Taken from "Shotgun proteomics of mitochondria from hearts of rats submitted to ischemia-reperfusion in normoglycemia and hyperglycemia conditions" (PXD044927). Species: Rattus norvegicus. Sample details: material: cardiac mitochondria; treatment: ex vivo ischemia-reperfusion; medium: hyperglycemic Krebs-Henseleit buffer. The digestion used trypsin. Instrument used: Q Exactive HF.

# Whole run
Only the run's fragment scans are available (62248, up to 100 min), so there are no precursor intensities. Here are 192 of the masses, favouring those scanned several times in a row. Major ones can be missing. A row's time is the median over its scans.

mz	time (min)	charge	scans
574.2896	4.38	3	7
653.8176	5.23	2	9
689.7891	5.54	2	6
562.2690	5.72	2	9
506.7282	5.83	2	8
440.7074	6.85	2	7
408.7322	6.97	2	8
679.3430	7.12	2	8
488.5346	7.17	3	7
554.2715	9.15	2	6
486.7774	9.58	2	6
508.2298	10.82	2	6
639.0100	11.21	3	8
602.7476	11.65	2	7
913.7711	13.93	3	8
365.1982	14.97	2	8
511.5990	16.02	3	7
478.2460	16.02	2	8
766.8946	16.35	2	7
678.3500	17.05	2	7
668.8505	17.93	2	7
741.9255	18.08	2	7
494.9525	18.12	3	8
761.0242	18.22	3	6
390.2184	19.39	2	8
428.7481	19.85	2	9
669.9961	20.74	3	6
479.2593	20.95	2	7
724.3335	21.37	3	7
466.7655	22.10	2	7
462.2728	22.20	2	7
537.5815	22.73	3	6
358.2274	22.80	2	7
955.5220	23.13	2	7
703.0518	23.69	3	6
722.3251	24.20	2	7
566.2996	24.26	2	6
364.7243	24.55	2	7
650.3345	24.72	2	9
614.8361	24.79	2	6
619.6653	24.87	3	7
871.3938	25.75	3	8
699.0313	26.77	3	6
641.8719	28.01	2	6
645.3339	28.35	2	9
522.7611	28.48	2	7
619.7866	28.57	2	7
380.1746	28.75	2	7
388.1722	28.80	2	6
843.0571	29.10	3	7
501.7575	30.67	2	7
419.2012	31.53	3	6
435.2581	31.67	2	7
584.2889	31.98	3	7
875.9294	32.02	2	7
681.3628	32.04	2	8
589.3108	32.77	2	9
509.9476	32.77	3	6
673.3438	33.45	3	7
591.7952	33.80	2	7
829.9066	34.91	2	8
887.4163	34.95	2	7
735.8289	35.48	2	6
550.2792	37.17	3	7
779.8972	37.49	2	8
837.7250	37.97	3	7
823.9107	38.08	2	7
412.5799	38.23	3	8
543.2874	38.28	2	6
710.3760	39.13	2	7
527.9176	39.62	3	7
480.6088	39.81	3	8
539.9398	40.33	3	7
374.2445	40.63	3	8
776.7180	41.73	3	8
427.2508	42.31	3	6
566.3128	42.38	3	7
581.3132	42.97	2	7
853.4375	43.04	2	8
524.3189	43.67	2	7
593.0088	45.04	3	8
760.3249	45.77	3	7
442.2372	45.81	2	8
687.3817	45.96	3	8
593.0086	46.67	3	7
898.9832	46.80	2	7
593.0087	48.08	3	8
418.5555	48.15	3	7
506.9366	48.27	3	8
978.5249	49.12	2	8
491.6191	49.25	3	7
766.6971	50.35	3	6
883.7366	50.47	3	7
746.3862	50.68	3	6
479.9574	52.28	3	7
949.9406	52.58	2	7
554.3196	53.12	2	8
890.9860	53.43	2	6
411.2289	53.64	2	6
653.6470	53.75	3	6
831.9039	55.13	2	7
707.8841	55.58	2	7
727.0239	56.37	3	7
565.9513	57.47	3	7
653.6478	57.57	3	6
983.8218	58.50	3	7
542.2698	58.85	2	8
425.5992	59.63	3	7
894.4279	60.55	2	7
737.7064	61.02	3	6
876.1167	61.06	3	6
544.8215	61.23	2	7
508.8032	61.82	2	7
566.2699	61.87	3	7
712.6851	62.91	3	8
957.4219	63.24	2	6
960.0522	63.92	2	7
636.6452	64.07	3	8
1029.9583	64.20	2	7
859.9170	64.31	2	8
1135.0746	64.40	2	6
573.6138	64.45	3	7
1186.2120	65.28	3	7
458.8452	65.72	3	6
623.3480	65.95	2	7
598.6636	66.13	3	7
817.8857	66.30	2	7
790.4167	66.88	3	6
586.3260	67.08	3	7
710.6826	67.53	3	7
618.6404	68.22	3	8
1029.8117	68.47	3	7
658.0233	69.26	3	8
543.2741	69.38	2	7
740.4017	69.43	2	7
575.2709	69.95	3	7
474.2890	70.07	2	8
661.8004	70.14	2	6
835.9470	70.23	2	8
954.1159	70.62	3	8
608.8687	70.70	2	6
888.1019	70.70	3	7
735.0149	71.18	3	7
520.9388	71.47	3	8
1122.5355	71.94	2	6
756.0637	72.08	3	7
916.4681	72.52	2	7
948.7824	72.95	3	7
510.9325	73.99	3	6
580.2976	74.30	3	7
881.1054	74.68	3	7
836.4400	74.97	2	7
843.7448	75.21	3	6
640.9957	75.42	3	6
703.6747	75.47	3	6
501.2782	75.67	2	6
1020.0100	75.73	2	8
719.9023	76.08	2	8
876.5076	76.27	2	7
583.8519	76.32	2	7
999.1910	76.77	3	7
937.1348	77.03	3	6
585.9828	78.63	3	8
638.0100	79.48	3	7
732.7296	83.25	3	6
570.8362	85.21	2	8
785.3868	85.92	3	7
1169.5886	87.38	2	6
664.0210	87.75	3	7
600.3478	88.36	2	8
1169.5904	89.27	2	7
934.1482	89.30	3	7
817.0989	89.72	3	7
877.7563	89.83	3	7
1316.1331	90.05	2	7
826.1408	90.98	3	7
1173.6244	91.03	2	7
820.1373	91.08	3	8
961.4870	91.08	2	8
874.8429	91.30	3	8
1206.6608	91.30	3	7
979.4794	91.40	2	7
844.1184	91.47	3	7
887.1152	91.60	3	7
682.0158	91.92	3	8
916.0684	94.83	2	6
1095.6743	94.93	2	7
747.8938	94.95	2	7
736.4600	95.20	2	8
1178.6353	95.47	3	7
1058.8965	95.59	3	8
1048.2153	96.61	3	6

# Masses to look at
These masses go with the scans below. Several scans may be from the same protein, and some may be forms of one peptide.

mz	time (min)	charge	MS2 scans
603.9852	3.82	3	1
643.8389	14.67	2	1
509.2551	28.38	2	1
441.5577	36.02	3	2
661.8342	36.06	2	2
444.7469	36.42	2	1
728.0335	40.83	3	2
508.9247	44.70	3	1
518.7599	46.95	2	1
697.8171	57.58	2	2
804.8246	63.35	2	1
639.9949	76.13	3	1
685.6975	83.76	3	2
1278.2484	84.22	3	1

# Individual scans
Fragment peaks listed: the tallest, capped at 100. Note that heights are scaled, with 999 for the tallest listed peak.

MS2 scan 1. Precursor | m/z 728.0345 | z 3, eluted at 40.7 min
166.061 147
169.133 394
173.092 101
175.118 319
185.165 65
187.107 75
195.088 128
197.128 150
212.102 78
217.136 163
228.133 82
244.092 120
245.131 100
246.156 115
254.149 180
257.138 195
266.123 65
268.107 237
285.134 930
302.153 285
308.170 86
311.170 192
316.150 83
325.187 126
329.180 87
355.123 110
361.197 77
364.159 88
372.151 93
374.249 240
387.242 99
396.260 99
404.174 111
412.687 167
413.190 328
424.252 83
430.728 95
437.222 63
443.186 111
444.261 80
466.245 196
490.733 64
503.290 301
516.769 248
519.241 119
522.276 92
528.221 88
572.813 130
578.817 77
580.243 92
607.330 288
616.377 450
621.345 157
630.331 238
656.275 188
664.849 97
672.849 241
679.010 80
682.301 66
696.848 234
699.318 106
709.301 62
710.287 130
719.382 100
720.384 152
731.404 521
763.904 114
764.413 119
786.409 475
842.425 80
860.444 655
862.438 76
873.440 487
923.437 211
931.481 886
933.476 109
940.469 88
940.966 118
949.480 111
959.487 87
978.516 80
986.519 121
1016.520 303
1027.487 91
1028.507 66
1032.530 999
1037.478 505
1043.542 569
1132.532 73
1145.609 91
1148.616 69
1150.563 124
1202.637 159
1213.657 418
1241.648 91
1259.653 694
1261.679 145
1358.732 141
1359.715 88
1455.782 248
Sequence: FHQDQAPVGGLTAEDIEKAR [very high, 99%]
Protein: Atypical kinase COQ8A, mitochondrial (Coq8a, Q5BJQ0)
Interpreted peaks: y1 = 175.118 | y2 = 246.156 | y3 = 374.249 | y4 = 503.290 | y5 = 616.377 | y6 = 731.404 | y7 = 860.444 | y7++ = 430.728 | y8 = 931.481 | y8++ = 466.245 | y9 = 1032.530 | y9++ = 516.769 | y10 = 1145.609 | y11 = 1202.637 | y12 = 1259.653 | y12++ = 630.331 | y13 = 1358.732 | y14 = 1455.782 | y15++ = 763.904 | y18++ = 949.480 | y19+++ = 679.010 | b2 = 285.134 | b3 = 413.190 | b4 = 528.221 | b5 = 656.275 | b6++ = 364.159 | b7++ = 412.687 | b8 = 923.437 | b9++ = 490.733 | b10 = 1037.478 | b10++ = 519.241 | b11 = 1150.563 | y7-H2O = 842.425 | y12-H2O = 1241.648 | y14-H2O++ = 719.382 | y18-H2O++ = 940.469 | y18-NH3++ = 940.966 | b6-H2O = 709.301 | b6-NH3 = 710.287 | b7-NH3++ = 404.174 | a2 = 257.138 | PV-CO internal = 169.133 | TA internal = 173.092 | PV internal = 197.128 | GGL internal = 228.133 | QD internal = 244.092 | PVG internal = 254.149 | HQ internal = 266.123 | PVGG internal = 311.170 | APVG internal = 325.187 | EKA internal = 329.180 | QDQ internal = 372.151 | PVGGL internal = 424.252 | QDQA internal = 443.186

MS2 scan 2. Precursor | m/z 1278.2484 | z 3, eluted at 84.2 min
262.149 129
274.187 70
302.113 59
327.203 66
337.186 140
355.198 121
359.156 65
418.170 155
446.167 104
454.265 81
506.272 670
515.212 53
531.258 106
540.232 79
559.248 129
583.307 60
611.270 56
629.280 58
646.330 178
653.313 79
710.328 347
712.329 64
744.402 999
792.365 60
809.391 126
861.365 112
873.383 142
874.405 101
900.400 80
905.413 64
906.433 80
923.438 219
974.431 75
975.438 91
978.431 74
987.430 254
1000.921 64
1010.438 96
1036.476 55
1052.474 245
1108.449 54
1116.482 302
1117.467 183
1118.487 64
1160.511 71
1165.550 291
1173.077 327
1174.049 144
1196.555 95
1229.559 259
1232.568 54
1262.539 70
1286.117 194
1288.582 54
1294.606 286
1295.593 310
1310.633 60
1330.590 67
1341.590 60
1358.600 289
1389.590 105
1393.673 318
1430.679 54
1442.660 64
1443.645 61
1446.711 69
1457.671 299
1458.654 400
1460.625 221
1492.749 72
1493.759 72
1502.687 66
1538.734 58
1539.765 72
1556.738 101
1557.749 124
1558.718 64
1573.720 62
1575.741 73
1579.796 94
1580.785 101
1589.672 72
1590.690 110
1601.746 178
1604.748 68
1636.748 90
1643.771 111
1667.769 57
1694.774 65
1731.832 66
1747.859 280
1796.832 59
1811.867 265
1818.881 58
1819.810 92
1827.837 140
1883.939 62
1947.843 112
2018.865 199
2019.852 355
Sequence: no confident match

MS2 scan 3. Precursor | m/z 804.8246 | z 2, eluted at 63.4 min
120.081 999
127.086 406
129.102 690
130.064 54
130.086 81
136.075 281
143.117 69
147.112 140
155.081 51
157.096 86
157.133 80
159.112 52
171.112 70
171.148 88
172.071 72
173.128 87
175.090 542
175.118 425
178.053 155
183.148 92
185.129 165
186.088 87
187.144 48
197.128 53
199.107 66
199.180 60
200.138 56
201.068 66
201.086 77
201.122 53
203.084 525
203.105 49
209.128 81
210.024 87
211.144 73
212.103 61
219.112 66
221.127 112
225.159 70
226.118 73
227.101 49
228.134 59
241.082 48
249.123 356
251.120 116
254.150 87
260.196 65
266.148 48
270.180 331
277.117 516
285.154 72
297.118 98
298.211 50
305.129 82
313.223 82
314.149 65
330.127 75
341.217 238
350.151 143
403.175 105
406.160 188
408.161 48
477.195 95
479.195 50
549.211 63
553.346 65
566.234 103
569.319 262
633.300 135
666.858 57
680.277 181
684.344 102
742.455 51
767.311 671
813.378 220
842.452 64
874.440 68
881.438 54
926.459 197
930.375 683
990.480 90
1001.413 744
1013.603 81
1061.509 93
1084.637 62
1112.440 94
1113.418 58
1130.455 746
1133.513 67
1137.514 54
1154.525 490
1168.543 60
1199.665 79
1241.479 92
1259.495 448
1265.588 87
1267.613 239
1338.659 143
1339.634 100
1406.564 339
Sequence: AMFEEAYSNYC[+125.0477]R [very high, 99%]
Protein: Atypical kinase COQ8A, mitochondrial (Coq8a, Q5BJQ0)
Interpreted peaks: y1 = 175.118 | y2 = 403.175 | y3 = 566.234 | y4 = 680.277 | y5 = 767.311 | y6 = 930.375 | y7 = 1001.413 | y8 = 1130.455 | y9 = 1259.495 | y10 = 1406.564 | b2 = 203.084 | b3 = 350.151 | b4 = 479.195 | y3-NH3 = 549.211 | y8-H2O = 1112.440 | y8-NH3 = 1113.418 | y9-H2O = 1241.479 | a2 = 175.090 | EA internal = 201.086 | FE-CO internal = 249.123 | FE internal = 277.117 | EEA internal = 330.127 | FEE internal = 406.160 | FEEA internal = 477.195 | imm(F) = 120.081 | imm(Y) = 136.075
Likely also present: GVIALC[+125.0477]IEDGSIHR [z=2] - b2 = 157.096 | b3 = 270.180 | b4 = 341.217 | y6 = 684.344 | y7 = 813.378 | y8 = 926.459 | y9 = 1154.525 | y10 = 1267.613

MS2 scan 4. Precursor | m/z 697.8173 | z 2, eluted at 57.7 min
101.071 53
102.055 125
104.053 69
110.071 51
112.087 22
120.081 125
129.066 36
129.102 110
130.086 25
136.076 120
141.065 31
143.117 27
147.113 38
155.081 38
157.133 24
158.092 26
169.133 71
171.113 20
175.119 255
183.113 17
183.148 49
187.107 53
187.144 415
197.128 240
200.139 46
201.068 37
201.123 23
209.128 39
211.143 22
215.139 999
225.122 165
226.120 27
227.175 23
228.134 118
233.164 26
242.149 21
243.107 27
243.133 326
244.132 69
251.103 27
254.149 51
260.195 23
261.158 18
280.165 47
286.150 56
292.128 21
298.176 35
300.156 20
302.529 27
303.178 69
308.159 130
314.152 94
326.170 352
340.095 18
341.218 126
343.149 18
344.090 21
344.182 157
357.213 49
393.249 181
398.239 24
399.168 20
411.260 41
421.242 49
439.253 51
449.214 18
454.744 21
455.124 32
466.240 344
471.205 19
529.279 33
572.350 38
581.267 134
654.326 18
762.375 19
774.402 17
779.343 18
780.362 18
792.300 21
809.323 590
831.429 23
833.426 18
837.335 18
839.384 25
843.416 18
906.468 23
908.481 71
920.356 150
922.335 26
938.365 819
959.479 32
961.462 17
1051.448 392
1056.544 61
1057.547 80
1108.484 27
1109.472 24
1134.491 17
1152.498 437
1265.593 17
Sequence: ELTLEC[+125.0477]DYQR [very high, 99%]
Protein: Atypical kinase COQ8A, mitochondrial (Coq8a, Q5BJQ0)
Interpreted peaks: y1 = 175.119 | y2 = 303.178 | y3 = 466.240 | y4 = 581.267 | y5 = 809.323 | y6 = 938.365 | y7 = 1051.448 | y8 = 1152.498 | y9 = 1265.593 | b2 = 243.133 | b3 = 344.182 | y1-NH3 = 158.092 | y2-NH3 = 286.150 | y3-NH3 = 449.214 | y5-NH3 = 792.300 | y6-H2O = 920.356 | y8-H2O = 1134.491 | b2-H2O = 225.122 | b3-H2O = 326.170 | b4-H2O = 439.253 | a1 = 102.055 | a2 = 215.139 | YQ internal = 292.128 | C[+125.0477]D internal = 344.090 | imm(Q) = 101.071 | imm(R-NH3) = 112.087 | imm(Y) = 136.076

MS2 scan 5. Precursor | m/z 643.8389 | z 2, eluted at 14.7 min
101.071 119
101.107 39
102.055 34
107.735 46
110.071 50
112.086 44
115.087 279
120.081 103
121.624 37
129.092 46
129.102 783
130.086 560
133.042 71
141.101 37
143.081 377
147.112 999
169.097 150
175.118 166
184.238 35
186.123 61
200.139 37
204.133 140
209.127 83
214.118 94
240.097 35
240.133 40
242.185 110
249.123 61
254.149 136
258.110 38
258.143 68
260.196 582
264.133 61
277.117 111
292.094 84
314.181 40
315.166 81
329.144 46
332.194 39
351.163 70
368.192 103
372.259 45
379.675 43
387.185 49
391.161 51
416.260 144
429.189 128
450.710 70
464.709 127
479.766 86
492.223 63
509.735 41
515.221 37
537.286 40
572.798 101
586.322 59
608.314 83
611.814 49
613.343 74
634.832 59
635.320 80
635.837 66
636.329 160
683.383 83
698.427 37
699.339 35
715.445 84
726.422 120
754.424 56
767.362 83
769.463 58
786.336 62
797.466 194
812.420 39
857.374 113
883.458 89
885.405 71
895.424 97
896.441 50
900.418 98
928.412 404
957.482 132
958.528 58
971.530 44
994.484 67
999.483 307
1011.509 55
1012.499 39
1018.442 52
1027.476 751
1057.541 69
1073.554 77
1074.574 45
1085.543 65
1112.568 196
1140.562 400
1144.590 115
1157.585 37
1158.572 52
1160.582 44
Sequence: AAADQDREAVLK [very high, 99%]
Protein: Atypical kinase COQ8A, mitochondrial (Coq8a, Q5BJQ0)
Interpreted peaks: y1 = 147.112 | y2 = 260.196 | y6 = 715.445 | y8 = 958.528 | y8++ = 479.766 | y9 = 1073.554 | y9++ = 537.286 | y10 = 1144.590 | y10++ = 572.798 | y11++ = 608.314 | b2 = 143.081 | b3 = 214.118 | b4 = 329.144 | b8 = 857.374 | b8++ = 429.189 | b9 = 928.412 | b9++ = 464.709 | b10 = 1027.476 | b11 = 1140.562 | y1-H2O = 129.102 | y1-NH3 = 130.086 | y2-H2O = 242.185 | a2 = 115.087 | a3 = 186.123 | a9 = 900.418 | a10 = 999.483 | a11 = 1112.568 | precursor-H2O++ = 634.832 | precursor-NH3++ = 635.320 | AAD internal = 258.110 | DQDR internal = 515.221 | imm(Q) = 101.071 | imm(K) = 101.107 | imm(E) = 102.055 | imm(R-NH3) = 112.086

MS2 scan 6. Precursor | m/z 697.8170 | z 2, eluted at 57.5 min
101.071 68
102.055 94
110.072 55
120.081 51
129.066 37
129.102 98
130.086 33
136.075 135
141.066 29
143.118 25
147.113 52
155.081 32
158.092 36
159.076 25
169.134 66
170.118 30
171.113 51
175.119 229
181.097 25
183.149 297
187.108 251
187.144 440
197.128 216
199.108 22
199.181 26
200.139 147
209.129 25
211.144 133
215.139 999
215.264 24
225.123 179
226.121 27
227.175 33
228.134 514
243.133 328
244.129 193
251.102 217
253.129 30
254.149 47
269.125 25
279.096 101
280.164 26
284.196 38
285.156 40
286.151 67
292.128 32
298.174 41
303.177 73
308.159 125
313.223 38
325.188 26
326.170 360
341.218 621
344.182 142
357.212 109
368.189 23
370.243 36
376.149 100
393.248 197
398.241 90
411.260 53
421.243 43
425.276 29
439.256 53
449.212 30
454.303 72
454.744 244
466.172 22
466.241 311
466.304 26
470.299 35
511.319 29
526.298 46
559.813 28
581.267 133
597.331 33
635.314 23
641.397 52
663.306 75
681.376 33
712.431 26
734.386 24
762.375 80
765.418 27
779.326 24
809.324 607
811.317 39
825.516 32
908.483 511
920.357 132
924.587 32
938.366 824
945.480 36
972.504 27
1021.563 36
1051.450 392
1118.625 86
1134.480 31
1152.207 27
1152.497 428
The same precursor as scan 4 and at about the same time. Recurring here: that scan's y1, y2, y3, y4, y5, y6, y7 and y8.
Sequence: ELTLEC[+125.0477]DYQR [very high, 99%]
Protein: Atypical kinase COQ8A, mitochondrial (Coq8a, Q5BJQ0)
Interpreted peaks: y1 = 175.119 | y2 = 303.177 | y3 = 466.241 | y4 = 581.267 | y5 = 809.324 | y6 = 938.366 | y7 = 1051.450 | y8 = 1152.497 | b2 = 243.133 | b3 = 344.182 | y1-NH3 = 158.092 | y2-NH3 = 286.151 | y3-NH3 = 449.212 | y6-H2O = 920.357 | y8-H2O = 1134.480 | b2-H2O = 225.123 | b3-H2O = 326.170 | b4-H2O = 439.256 | a1 = 102.055 | a2 = 215.139 | DY-CO internal = 251.102 | DY internal = 279.096 | YQ internal = 292.128 | imm(Q) = 101.071 | imm(Y) = 136.075

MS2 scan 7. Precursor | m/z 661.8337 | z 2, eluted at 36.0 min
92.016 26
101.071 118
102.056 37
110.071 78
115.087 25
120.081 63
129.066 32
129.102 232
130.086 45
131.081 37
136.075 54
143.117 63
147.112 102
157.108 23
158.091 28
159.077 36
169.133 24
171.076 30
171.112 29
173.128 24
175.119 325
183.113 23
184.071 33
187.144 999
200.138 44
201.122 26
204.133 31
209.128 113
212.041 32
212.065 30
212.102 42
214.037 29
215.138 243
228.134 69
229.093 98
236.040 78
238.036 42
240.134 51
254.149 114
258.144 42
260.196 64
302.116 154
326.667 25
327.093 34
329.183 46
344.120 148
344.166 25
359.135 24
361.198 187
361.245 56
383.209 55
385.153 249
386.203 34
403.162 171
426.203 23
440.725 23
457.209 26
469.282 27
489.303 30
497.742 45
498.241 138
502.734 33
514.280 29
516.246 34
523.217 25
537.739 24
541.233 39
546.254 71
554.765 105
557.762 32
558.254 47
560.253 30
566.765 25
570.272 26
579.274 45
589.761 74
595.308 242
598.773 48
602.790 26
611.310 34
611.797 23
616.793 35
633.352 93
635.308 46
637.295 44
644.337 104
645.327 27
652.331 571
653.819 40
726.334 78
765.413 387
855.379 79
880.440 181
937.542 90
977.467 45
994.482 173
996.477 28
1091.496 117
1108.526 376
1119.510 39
Sequence: TLNNDLGPHWR [very high, 99%]
Protein: Atypical kinase COQ8A, mitochondrial (Coq8a, Q5BJQ0)
Interpreted peaks: y1 = 175.119 | y2 = 361.198 | y4 = 595.308 | y5 = 652.331 | y5++ = 326.667 | y6 = 765.413 | y6++ = 383.209 | y7 = 880.440 | y7++ = 440.725 | y8 = 994.482 | y8++ = 497.742 | y9 = 1108.526 | y9++ = 554.765 | y10++ = 611.310 | b2 = 215.138 | b3 = 329.183 | b5 = 558.254 | y1-H2O = 157.108 | y1-NH3 = 158.091 | y5-NH3 = 635.308 | y9-NH3 = 1091.496 | y9-NH3++ = 546.254 | y10-NH3++ = 602.790 | a2 = 187.144 | LG-CO internal = 143.117 | LG internal = 171.112 | LN-CO internal = 200.138 | LN internal = 228.134 | NN internal = 229.093 | NND internal = 344.120 | imm(H) = 110.071

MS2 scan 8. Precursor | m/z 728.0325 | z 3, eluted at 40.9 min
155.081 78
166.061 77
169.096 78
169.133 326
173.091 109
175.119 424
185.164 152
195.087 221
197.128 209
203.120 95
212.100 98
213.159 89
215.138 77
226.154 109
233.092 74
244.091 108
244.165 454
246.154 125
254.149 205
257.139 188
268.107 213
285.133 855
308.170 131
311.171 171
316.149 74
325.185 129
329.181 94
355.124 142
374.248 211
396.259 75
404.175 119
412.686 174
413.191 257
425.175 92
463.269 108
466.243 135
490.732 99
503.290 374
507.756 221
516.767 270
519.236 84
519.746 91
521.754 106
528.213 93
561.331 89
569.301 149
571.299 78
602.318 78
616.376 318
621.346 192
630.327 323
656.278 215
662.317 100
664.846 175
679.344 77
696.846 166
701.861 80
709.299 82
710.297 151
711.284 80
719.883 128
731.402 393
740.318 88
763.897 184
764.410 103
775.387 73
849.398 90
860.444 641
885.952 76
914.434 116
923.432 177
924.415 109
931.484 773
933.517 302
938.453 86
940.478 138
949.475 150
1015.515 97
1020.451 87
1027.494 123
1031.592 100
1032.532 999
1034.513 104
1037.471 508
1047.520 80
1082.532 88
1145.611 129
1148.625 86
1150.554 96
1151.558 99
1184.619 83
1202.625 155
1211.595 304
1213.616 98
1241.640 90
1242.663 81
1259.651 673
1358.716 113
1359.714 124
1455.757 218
Same precursor as scan 1 and at about the same time. The peaks in common include that scan's y10, y11, y12, y12++, y13, y14, y15++ and y18++.
Sequence: FHQDQAPVGGLTAEDIEKAR [very high, 99%]
Protein: Atypical kinase COQ8A, mitochondrial (Coq8a, Q5BJQ0)
Interpreted peaks: y1 = 175.119 | y2 = 246.154 | y3 = 374.248 | y4 = 503.290 | y5 = 616.376 | y6 = 731.402 | y7 = 860.444 | y8 = 931.484 | y8++ = 466.243 | y9 = 1032.532 | y9++ = 516.767 | y10 = 1145.611 | y11 = 1202.625 | y12 = 1259.651 | y12++ = 630.327 | y13 = 1358.716 | y14 = 1455.757 | y15++ = 763.897 | y18++ = 949.475 | b2 = 285.133 | b3 = 413.191 | b4 = 528.213 | b5 = 656.278 | b7++ = 412.686 | b8 = 923.432 | b9++ = 490.732 | b10 = 1037.471 | b10++ = 519.236 | b11 = 1150.554 | y9-NH3 = 1015.515 | y9-H2O++ = 507.756 | y11-H2O = 1184.619 | y12-H2O = 1241.640 | y14-NH3++ = 719.883 | y18-H2O++ = 940.478 | b6-H2O = 709.299 | b7-NH3++ = 404.175 | b10-NH3 = 1020.451 | a2 = 257.139 | TA-H2O internal = 155.081 | AP internal = 169.096 | PV-CO internal = 169.133 | TA internal = 173.091 | PV internal = 197.128 | LT internal = 215.138 | QD internal = 244.091 | PVG internal = 254.149 | PVGG internal = 311.171 | APVG internal = 325.185 | EKA internal = 329.181 | b11 M+1 = 1151.558 | y13 M+1 = 1359.714

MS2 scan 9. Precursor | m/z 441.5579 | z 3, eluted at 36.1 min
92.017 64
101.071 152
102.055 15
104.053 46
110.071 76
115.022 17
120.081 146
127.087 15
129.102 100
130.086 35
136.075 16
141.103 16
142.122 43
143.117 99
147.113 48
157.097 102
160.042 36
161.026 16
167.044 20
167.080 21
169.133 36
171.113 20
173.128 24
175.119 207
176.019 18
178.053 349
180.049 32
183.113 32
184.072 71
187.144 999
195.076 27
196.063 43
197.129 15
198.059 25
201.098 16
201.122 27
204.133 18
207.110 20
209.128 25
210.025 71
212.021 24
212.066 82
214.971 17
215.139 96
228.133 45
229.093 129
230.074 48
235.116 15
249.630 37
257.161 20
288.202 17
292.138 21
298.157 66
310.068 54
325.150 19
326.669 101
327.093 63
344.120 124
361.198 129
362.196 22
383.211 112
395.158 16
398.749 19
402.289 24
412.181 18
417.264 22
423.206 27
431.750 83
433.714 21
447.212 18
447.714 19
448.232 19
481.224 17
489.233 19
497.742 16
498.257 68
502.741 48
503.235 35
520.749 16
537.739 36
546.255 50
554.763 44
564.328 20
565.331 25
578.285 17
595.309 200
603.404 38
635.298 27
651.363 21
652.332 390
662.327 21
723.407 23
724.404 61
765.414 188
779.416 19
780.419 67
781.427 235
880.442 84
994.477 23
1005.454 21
The same neutral mass as scan 7, at another charge and at about the same time. The peaks in common include scan 7's y5, y5++, y6, y6++, y7, y8, y8++ and y9++.
Sequence: TLNNDLGPHWR [very high, 99%]
Protein: Atypical kinase COQ8A, mitochondrial (Coq8a, Q5BJQ0)
Interpreted peaks: y1 = 175.119 | y2 = 361.198 | y3 = 498.257 | y3++ = 249.630 | y4 = 595.309 | y4++ = 298.157 | y5 = 652.332 | y5++ = 326.669 | y6 = 765.414 | y6++ = 383.211 | y7 = 880.442 | y8 = 994.477 | y8++ = 497.742 | y9++ = 554.763 | b2 = 215.139 | y4-NH3 = 578.285 | y5-NH3 = 635.298 | y8-NH3++ = 489.233 | y9-NH3++ = 546.255 | b2-H2O = 197.129 | a2 = 187.144 | LG-CO internal = 143.117 | LG internal = 171.113 | NN-CO internal = 201.098 | LN internal = 228.133 | NN internal = 229.093 | GPH internal = 292.138 | NND internal = 344.120 | imm(H) = 110.071

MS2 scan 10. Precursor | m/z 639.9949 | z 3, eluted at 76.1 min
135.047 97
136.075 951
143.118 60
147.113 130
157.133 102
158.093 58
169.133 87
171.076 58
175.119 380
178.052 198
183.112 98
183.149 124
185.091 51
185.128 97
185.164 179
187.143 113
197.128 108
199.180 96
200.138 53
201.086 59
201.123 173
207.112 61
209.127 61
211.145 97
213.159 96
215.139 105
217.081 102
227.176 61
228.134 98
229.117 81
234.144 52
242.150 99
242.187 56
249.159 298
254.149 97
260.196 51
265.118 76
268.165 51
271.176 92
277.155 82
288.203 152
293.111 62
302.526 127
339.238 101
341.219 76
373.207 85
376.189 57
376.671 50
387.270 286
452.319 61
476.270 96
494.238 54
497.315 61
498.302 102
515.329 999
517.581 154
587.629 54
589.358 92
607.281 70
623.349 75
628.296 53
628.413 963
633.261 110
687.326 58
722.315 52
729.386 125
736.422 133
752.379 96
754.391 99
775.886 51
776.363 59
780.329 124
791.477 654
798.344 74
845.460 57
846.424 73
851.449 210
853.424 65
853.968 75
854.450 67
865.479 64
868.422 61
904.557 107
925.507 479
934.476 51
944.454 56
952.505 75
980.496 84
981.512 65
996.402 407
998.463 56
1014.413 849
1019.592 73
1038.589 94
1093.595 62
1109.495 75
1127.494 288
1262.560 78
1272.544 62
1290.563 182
Sequence: EYDRSFTDLYIQVIR [very high, 99%]
Protein: Atypical kinase COQ8A, mitochondrial (Coq8a, Q5BJQ0)
Interpreted peaks: y1 = 175.119 | y2 = 288.203 | y3 = 387.270 | y4 = 515.329 | y5 = 628.413 | y6 = 791.477 | y7 = 904.557 | y8 = 1019.592 | b2 = 293.111 | b6 = 798.344 | b8 = 1014.413 | b9 = 1127.494 | b10 = 1290.563 | y1-NH3 = 158.093 | y2-NH3 = 271.176 | y4-H2O = 497.315 | y4-NH3 = 498.302 | b5-H2O = 633.261 | b6-H2O = 780.329 | b8-H2O = 996.402 | b9-H2O = 1109.495 | b10-H2O = 1272.544 | a2 = 265.118 | a10 = 1262.560 | VI-CO internal = 185.164 | DL-CO internal = 201.123 | VI internal = 213.159 | TD internal = 217.081 | DL internal = 229.117 | IQ internal = 242.150 | LY-CO internal = 249.159 | LY internal = 277.155 | IQV internal = 341.219 | imm(Y) = 136.075
Likely also present: LNEHFLNTTDFLDTIK [z=3] - y1 = 147.113 | b2 = 228.134 | y2 = 260.196 | y4 = 476.270 | b4 = 494.238 | y5 = 589.358 | y6 = 736.422 | b6 = 754.391 | y7 = 851.449

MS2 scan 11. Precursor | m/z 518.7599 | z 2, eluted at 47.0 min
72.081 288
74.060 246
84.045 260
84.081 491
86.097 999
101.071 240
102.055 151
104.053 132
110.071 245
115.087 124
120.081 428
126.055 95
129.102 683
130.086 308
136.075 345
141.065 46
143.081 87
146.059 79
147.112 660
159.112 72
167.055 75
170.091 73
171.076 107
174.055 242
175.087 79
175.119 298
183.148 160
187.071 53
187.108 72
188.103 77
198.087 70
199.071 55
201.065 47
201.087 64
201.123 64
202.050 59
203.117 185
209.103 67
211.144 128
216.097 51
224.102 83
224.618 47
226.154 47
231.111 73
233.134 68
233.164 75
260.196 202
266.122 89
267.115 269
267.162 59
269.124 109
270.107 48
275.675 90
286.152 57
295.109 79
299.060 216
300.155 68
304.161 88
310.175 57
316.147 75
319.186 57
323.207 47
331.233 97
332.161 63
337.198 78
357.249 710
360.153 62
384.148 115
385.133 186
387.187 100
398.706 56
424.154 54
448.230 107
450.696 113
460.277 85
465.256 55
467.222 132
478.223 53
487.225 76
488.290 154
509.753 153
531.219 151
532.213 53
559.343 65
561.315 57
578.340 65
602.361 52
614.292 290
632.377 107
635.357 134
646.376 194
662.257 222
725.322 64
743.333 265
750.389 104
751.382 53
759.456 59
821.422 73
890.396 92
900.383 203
Sequence: QSADFMPLK [very high, 99%]
Protein: Atypical kinase COQ8A, mitochondrial (Coq8a, Q5BJQ0)
Interpreted peaks: y1 = 147.112 | y2 = 260.196 | y3 = 357.249 | y4 = 488.290 | y5 = 635.357 | y6 = 750.389 | y7 = 821.422 | b2 = 216.097 | y1-H2O = 129.102 | y1-NH3 = 130.086 | b2-H2O = 198.087 | b2-NH3 = 199.071 | b3-H2O = 269.124 | b3-NH3 = 270.107 | b4-H2O = 384.148 | b4-NH3 = 385.133 | b5-H2O = 531.219 | b6-H2O = 662.257 | a1 = 101.071 | a2 = 188.103 | precursor-H2O++ = 509.753 | imm(Q-NH3) = 84.045 | imm(K-NH3) = 84.081 | imm(L/I) = 86.097 | imm(M) = 104.053 | imm(F) = 120.081

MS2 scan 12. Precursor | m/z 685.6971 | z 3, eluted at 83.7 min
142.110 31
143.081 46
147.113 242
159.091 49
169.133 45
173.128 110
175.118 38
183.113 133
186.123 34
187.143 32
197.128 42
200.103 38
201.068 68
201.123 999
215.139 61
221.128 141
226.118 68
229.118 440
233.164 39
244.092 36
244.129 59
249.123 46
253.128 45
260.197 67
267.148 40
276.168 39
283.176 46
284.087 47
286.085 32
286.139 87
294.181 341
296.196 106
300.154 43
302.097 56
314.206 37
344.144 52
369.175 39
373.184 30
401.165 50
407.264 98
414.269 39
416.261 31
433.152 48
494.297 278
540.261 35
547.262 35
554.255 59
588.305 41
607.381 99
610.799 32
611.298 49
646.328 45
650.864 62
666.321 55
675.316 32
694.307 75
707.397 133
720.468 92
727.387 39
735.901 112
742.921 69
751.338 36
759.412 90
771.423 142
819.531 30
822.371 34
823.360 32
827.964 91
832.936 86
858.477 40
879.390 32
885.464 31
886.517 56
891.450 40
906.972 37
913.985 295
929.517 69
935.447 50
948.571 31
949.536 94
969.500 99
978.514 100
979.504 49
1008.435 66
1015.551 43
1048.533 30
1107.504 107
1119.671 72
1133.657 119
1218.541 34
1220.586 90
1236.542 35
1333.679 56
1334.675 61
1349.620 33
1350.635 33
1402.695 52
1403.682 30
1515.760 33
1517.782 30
Sequence: AATFFGC[+125.0477]IGIDKFGEILK [high, 90%]
Protein: Adenosine kinase (Adk, Q64640)
Interpreted peaks: y1 = 147.113 | y2 = 260.197 | y3++ = 187.143 | y8 = 949.536 | y13 = 1517.782 | y13++ = 759.412 | y14++ = 832.936 | b2 = 143.081 | b3 = 244.129 | b3-H2O = 226.118 | b4-H2O = 373.184 | b12-H2O++ = 666.321

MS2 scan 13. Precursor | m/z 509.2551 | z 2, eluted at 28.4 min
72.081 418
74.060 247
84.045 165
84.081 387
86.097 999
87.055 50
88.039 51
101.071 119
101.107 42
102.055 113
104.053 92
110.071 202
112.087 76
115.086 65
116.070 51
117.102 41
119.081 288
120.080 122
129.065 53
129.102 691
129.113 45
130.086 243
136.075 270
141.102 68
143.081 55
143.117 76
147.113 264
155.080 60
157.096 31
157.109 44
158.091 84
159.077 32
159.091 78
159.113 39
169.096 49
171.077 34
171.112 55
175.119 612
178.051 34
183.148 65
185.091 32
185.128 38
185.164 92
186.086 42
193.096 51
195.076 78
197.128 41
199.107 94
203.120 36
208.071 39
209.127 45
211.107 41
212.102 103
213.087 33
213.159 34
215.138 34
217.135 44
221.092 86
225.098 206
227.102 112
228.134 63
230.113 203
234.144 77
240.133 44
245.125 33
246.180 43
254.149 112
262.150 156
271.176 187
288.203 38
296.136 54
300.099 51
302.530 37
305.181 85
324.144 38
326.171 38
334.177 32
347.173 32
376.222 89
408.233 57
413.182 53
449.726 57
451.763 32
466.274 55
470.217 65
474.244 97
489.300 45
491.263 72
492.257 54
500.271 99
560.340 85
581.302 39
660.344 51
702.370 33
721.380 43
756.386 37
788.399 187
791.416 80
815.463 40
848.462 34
Sequence: TQC[+125.0477]ALAASK [very high, 99%]
Protein: Vacuolar protein sorting-associated protein 35 (Vps35, A0A8I6AI89)
Interpreted peaks: y1 = 147.113 | y2 = 234.144 | y3 = 305.181 | y4 = 376.222 | y5 = 489.300 | y6 = 560.340 | y7 = 788.399 | b2 = 230.113 | y1-H2O = 129.102 | y1-NH3 = 130.086 | y8-H2O++ = 449.726 | b2-H2O = 212.102 | b2-NH3 = 213.087 | a1 = 74.060 | C[+125.0477]AL internal = 413.182 | imm(Q-NH3) = 84.045 | imm(K-NH3) = 84.081 | imm(L/I) = 86.097 | imm(Q) = 101.071 | imm(K) = 101.107

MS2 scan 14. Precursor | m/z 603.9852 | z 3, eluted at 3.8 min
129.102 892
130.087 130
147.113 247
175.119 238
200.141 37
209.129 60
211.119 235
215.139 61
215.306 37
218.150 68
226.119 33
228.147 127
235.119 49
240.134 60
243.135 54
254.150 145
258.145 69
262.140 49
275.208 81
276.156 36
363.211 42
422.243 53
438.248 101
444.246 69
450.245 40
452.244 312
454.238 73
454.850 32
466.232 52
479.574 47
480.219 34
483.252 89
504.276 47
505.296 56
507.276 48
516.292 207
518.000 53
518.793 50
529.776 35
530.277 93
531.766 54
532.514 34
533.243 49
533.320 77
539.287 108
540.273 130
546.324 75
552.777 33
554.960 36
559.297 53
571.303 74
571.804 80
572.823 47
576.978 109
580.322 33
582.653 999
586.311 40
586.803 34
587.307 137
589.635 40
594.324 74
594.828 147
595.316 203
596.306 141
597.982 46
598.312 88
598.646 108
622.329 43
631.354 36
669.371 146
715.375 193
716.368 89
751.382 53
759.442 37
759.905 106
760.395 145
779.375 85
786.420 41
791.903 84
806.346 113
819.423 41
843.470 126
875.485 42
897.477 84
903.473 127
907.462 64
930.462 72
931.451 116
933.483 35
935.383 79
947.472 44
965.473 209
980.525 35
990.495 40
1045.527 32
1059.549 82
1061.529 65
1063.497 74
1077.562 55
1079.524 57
Sequence: ARPESKPHKQM[+15.9949]LSER [very high, 99%]
Protein: Atypical kinase COQ8A, mitochondrial (Coq8a, Q5BJQ0)
Interpreted peaks: y1 = 175.119 | y4 = 504.276 | y6 = 779.375 | y7 = 907.462 | y9++ = 571.303 | y13++ = 791.903 | b2 = 228.147 | b4 = 454.238 | b6 = 669.371 | b8 = 903.473 | b8++ = 452.244 | b9++ = 516.292 | b10++ = 580.322 | y6-CH4SO = 715.375 | y7-CH4SO = 843.470 | y8-CH4SO = 980.525 | y13-CH4SO++ = 759.905 | b2-NH3 = 211.119 | b5-H2O++ = 262.140 | b9-H2O++ = 507.276 | b10-NH3++ = 571.804 | a8 = 875.485 | precursor-CH4SO+++ = 582.653 | precursor-H2O+++ = 597.982 | precursor-NH3+++ = 598.312 | SKPH internal = 450.245 | PESKP internal = 539.287 | precursor-NH3+++ M+1 = 598.646

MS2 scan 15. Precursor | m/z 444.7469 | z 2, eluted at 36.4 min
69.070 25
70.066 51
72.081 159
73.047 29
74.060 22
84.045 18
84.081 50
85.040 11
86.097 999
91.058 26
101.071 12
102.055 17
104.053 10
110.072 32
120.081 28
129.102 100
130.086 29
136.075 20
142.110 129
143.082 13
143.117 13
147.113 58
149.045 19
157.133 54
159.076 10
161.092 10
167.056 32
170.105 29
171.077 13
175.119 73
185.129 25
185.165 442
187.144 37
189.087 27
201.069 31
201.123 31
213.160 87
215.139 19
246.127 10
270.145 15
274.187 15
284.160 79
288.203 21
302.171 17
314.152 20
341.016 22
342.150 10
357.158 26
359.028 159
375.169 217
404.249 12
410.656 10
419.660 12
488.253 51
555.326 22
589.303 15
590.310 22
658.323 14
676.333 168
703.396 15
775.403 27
Sequence: IVSTLC[+125.0477]K [very high, 99%]
Protein: Atypical kinase COQ8A, mitochondrial (Coq8a, Q5BJQ0)
Interpreted peaks: y1 = 147.113 | y2 = 375.169 | y3 = 488.253 | y4 = 589.303 | y5 = 676.333 | y6 = 775.403 | b2 = 213.160 | y1-H2O = 129.102 | y1-NH3 = 130.086 | y2-H2O = 357.158 | y5-H2O = 658.323 | a2 = 185.165 | ST-CO internal = 161.092 | ST-H2O internal = 171.077 | TL-CO internal = 187.144 | ST internal = 189.087 | TL internal = 215.139 | STL-H2O internal = 284.160 | STL internal = 302.171 | LC[+125.0477]-CO internal = 314.152 | LC[+125.0477] internal = 342.150 | imm(V) = 72.081 | imm(T) = 74.060 | imm(K-NH3) = 84.081 | imm(L/I) = 86.097

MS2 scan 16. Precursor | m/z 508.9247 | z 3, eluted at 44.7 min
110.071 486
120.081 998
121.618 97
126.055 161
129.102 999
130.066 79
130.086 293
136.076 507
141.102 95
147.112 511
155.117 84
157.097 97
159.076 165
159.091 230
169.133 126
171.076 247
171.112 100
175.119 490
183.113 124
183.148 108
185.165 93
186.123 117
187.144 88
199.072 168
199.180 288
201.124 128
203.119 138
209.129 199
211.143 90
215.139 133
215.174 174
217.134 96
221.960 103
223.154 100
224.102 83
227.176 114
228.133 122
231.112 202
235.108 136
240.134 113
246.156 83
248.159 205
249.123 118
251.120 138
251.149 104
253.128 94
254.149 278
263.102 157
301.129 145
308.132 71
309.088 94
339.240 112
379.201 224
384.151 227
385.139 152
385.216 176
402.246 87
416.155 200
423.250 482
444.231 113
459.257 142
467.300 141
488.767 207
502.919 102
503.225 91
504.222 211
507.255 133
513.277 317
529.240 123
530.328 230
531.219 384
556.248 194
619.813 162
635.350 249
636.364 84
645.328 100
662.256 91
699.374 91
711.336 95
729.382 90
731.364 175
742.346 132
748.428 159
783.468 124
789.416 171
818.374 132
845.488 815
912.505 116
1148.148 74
Relative to scan 11, this peptide measures about 488.25 Da heavier. The peaks in common include that scan's y1. Shifted by that mass: scan 11's y2 to 748.428 (y6 here), y3 to 845.488 (y7 here).
Sequence: QSADFMPLKQMTK [very high, 99%]
Protein: Atypical kinase COQ8A, mitochondrial (Coq8a, Q5BJQ0)
Interpreted peaks: y1 = 147.112 | y2 = 248.159 | y3 = 379.201 | y4 = 507.255 | y5 = 635.350 | y6 = 748.428 | y7 = 845.488 | y7++ = 423.250 | y8++ = 488.767 | y10++ = 619.813 | y1-H2O = 129.102 | y1-NH3 = 130.086 | b2-NH3 = 199.072 | b4-H2O = 384.151 | b4-NH3 = 385.139 | b5-H2O = 531.219 | b6-H2O = 662.256 | precursor-H2O+++ = 502.919 | PLK internal = 339.240 | imm(F) = 120.081

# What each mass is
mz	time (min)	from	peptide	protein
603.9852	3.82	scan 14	ARPESKPHKQM[+15.9949]LSER	Coq8a
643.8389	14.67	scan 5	AAADQDREAVLK	Coq8a
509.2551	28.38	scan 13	TQC[+125.0477]ALAASK	Vps35
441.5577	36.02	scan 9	TLNNDLGPHWR	Coq8a
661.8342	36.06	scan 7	TLNNDLGPHWR	Coq8a
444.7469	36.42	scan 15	IVSTLC[+125.0477]K	Coq8a
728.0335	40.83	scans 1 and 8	FHQDQAPVGGLTAEDIEKAR	Coq8a
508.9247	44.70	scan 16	QSADFMPLKQMTK	Coq8a
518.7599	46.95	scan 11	QSADFMPLK	Coq8a
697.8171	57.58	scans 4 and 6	ELTLEC[+125.0477]DYQR	Coq8a
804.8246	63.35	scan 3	AMFEEAYSNYC[+125.0477]R	Coq8a
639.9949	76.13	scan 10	EYDRSFTDLYIQVIR	Coq8a
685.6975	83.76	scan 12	AATFFGC[+125.0477]IGIDKFGEILK	Adk
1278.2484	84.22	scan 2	no label	-

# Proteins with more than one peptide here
- Scans 1, 3, 4, 5, 6, 7, 8, 9, 10, 11, 14, 15 and 16: 10 peptides of Atypical kinase COQ8A, mitochondrial (Coq8a, Q5BJQ0). These scans cover residues 164-183, 187-201, 264-270, 303-326, 402-411, 514-540 and 632-643 of its 649 residues.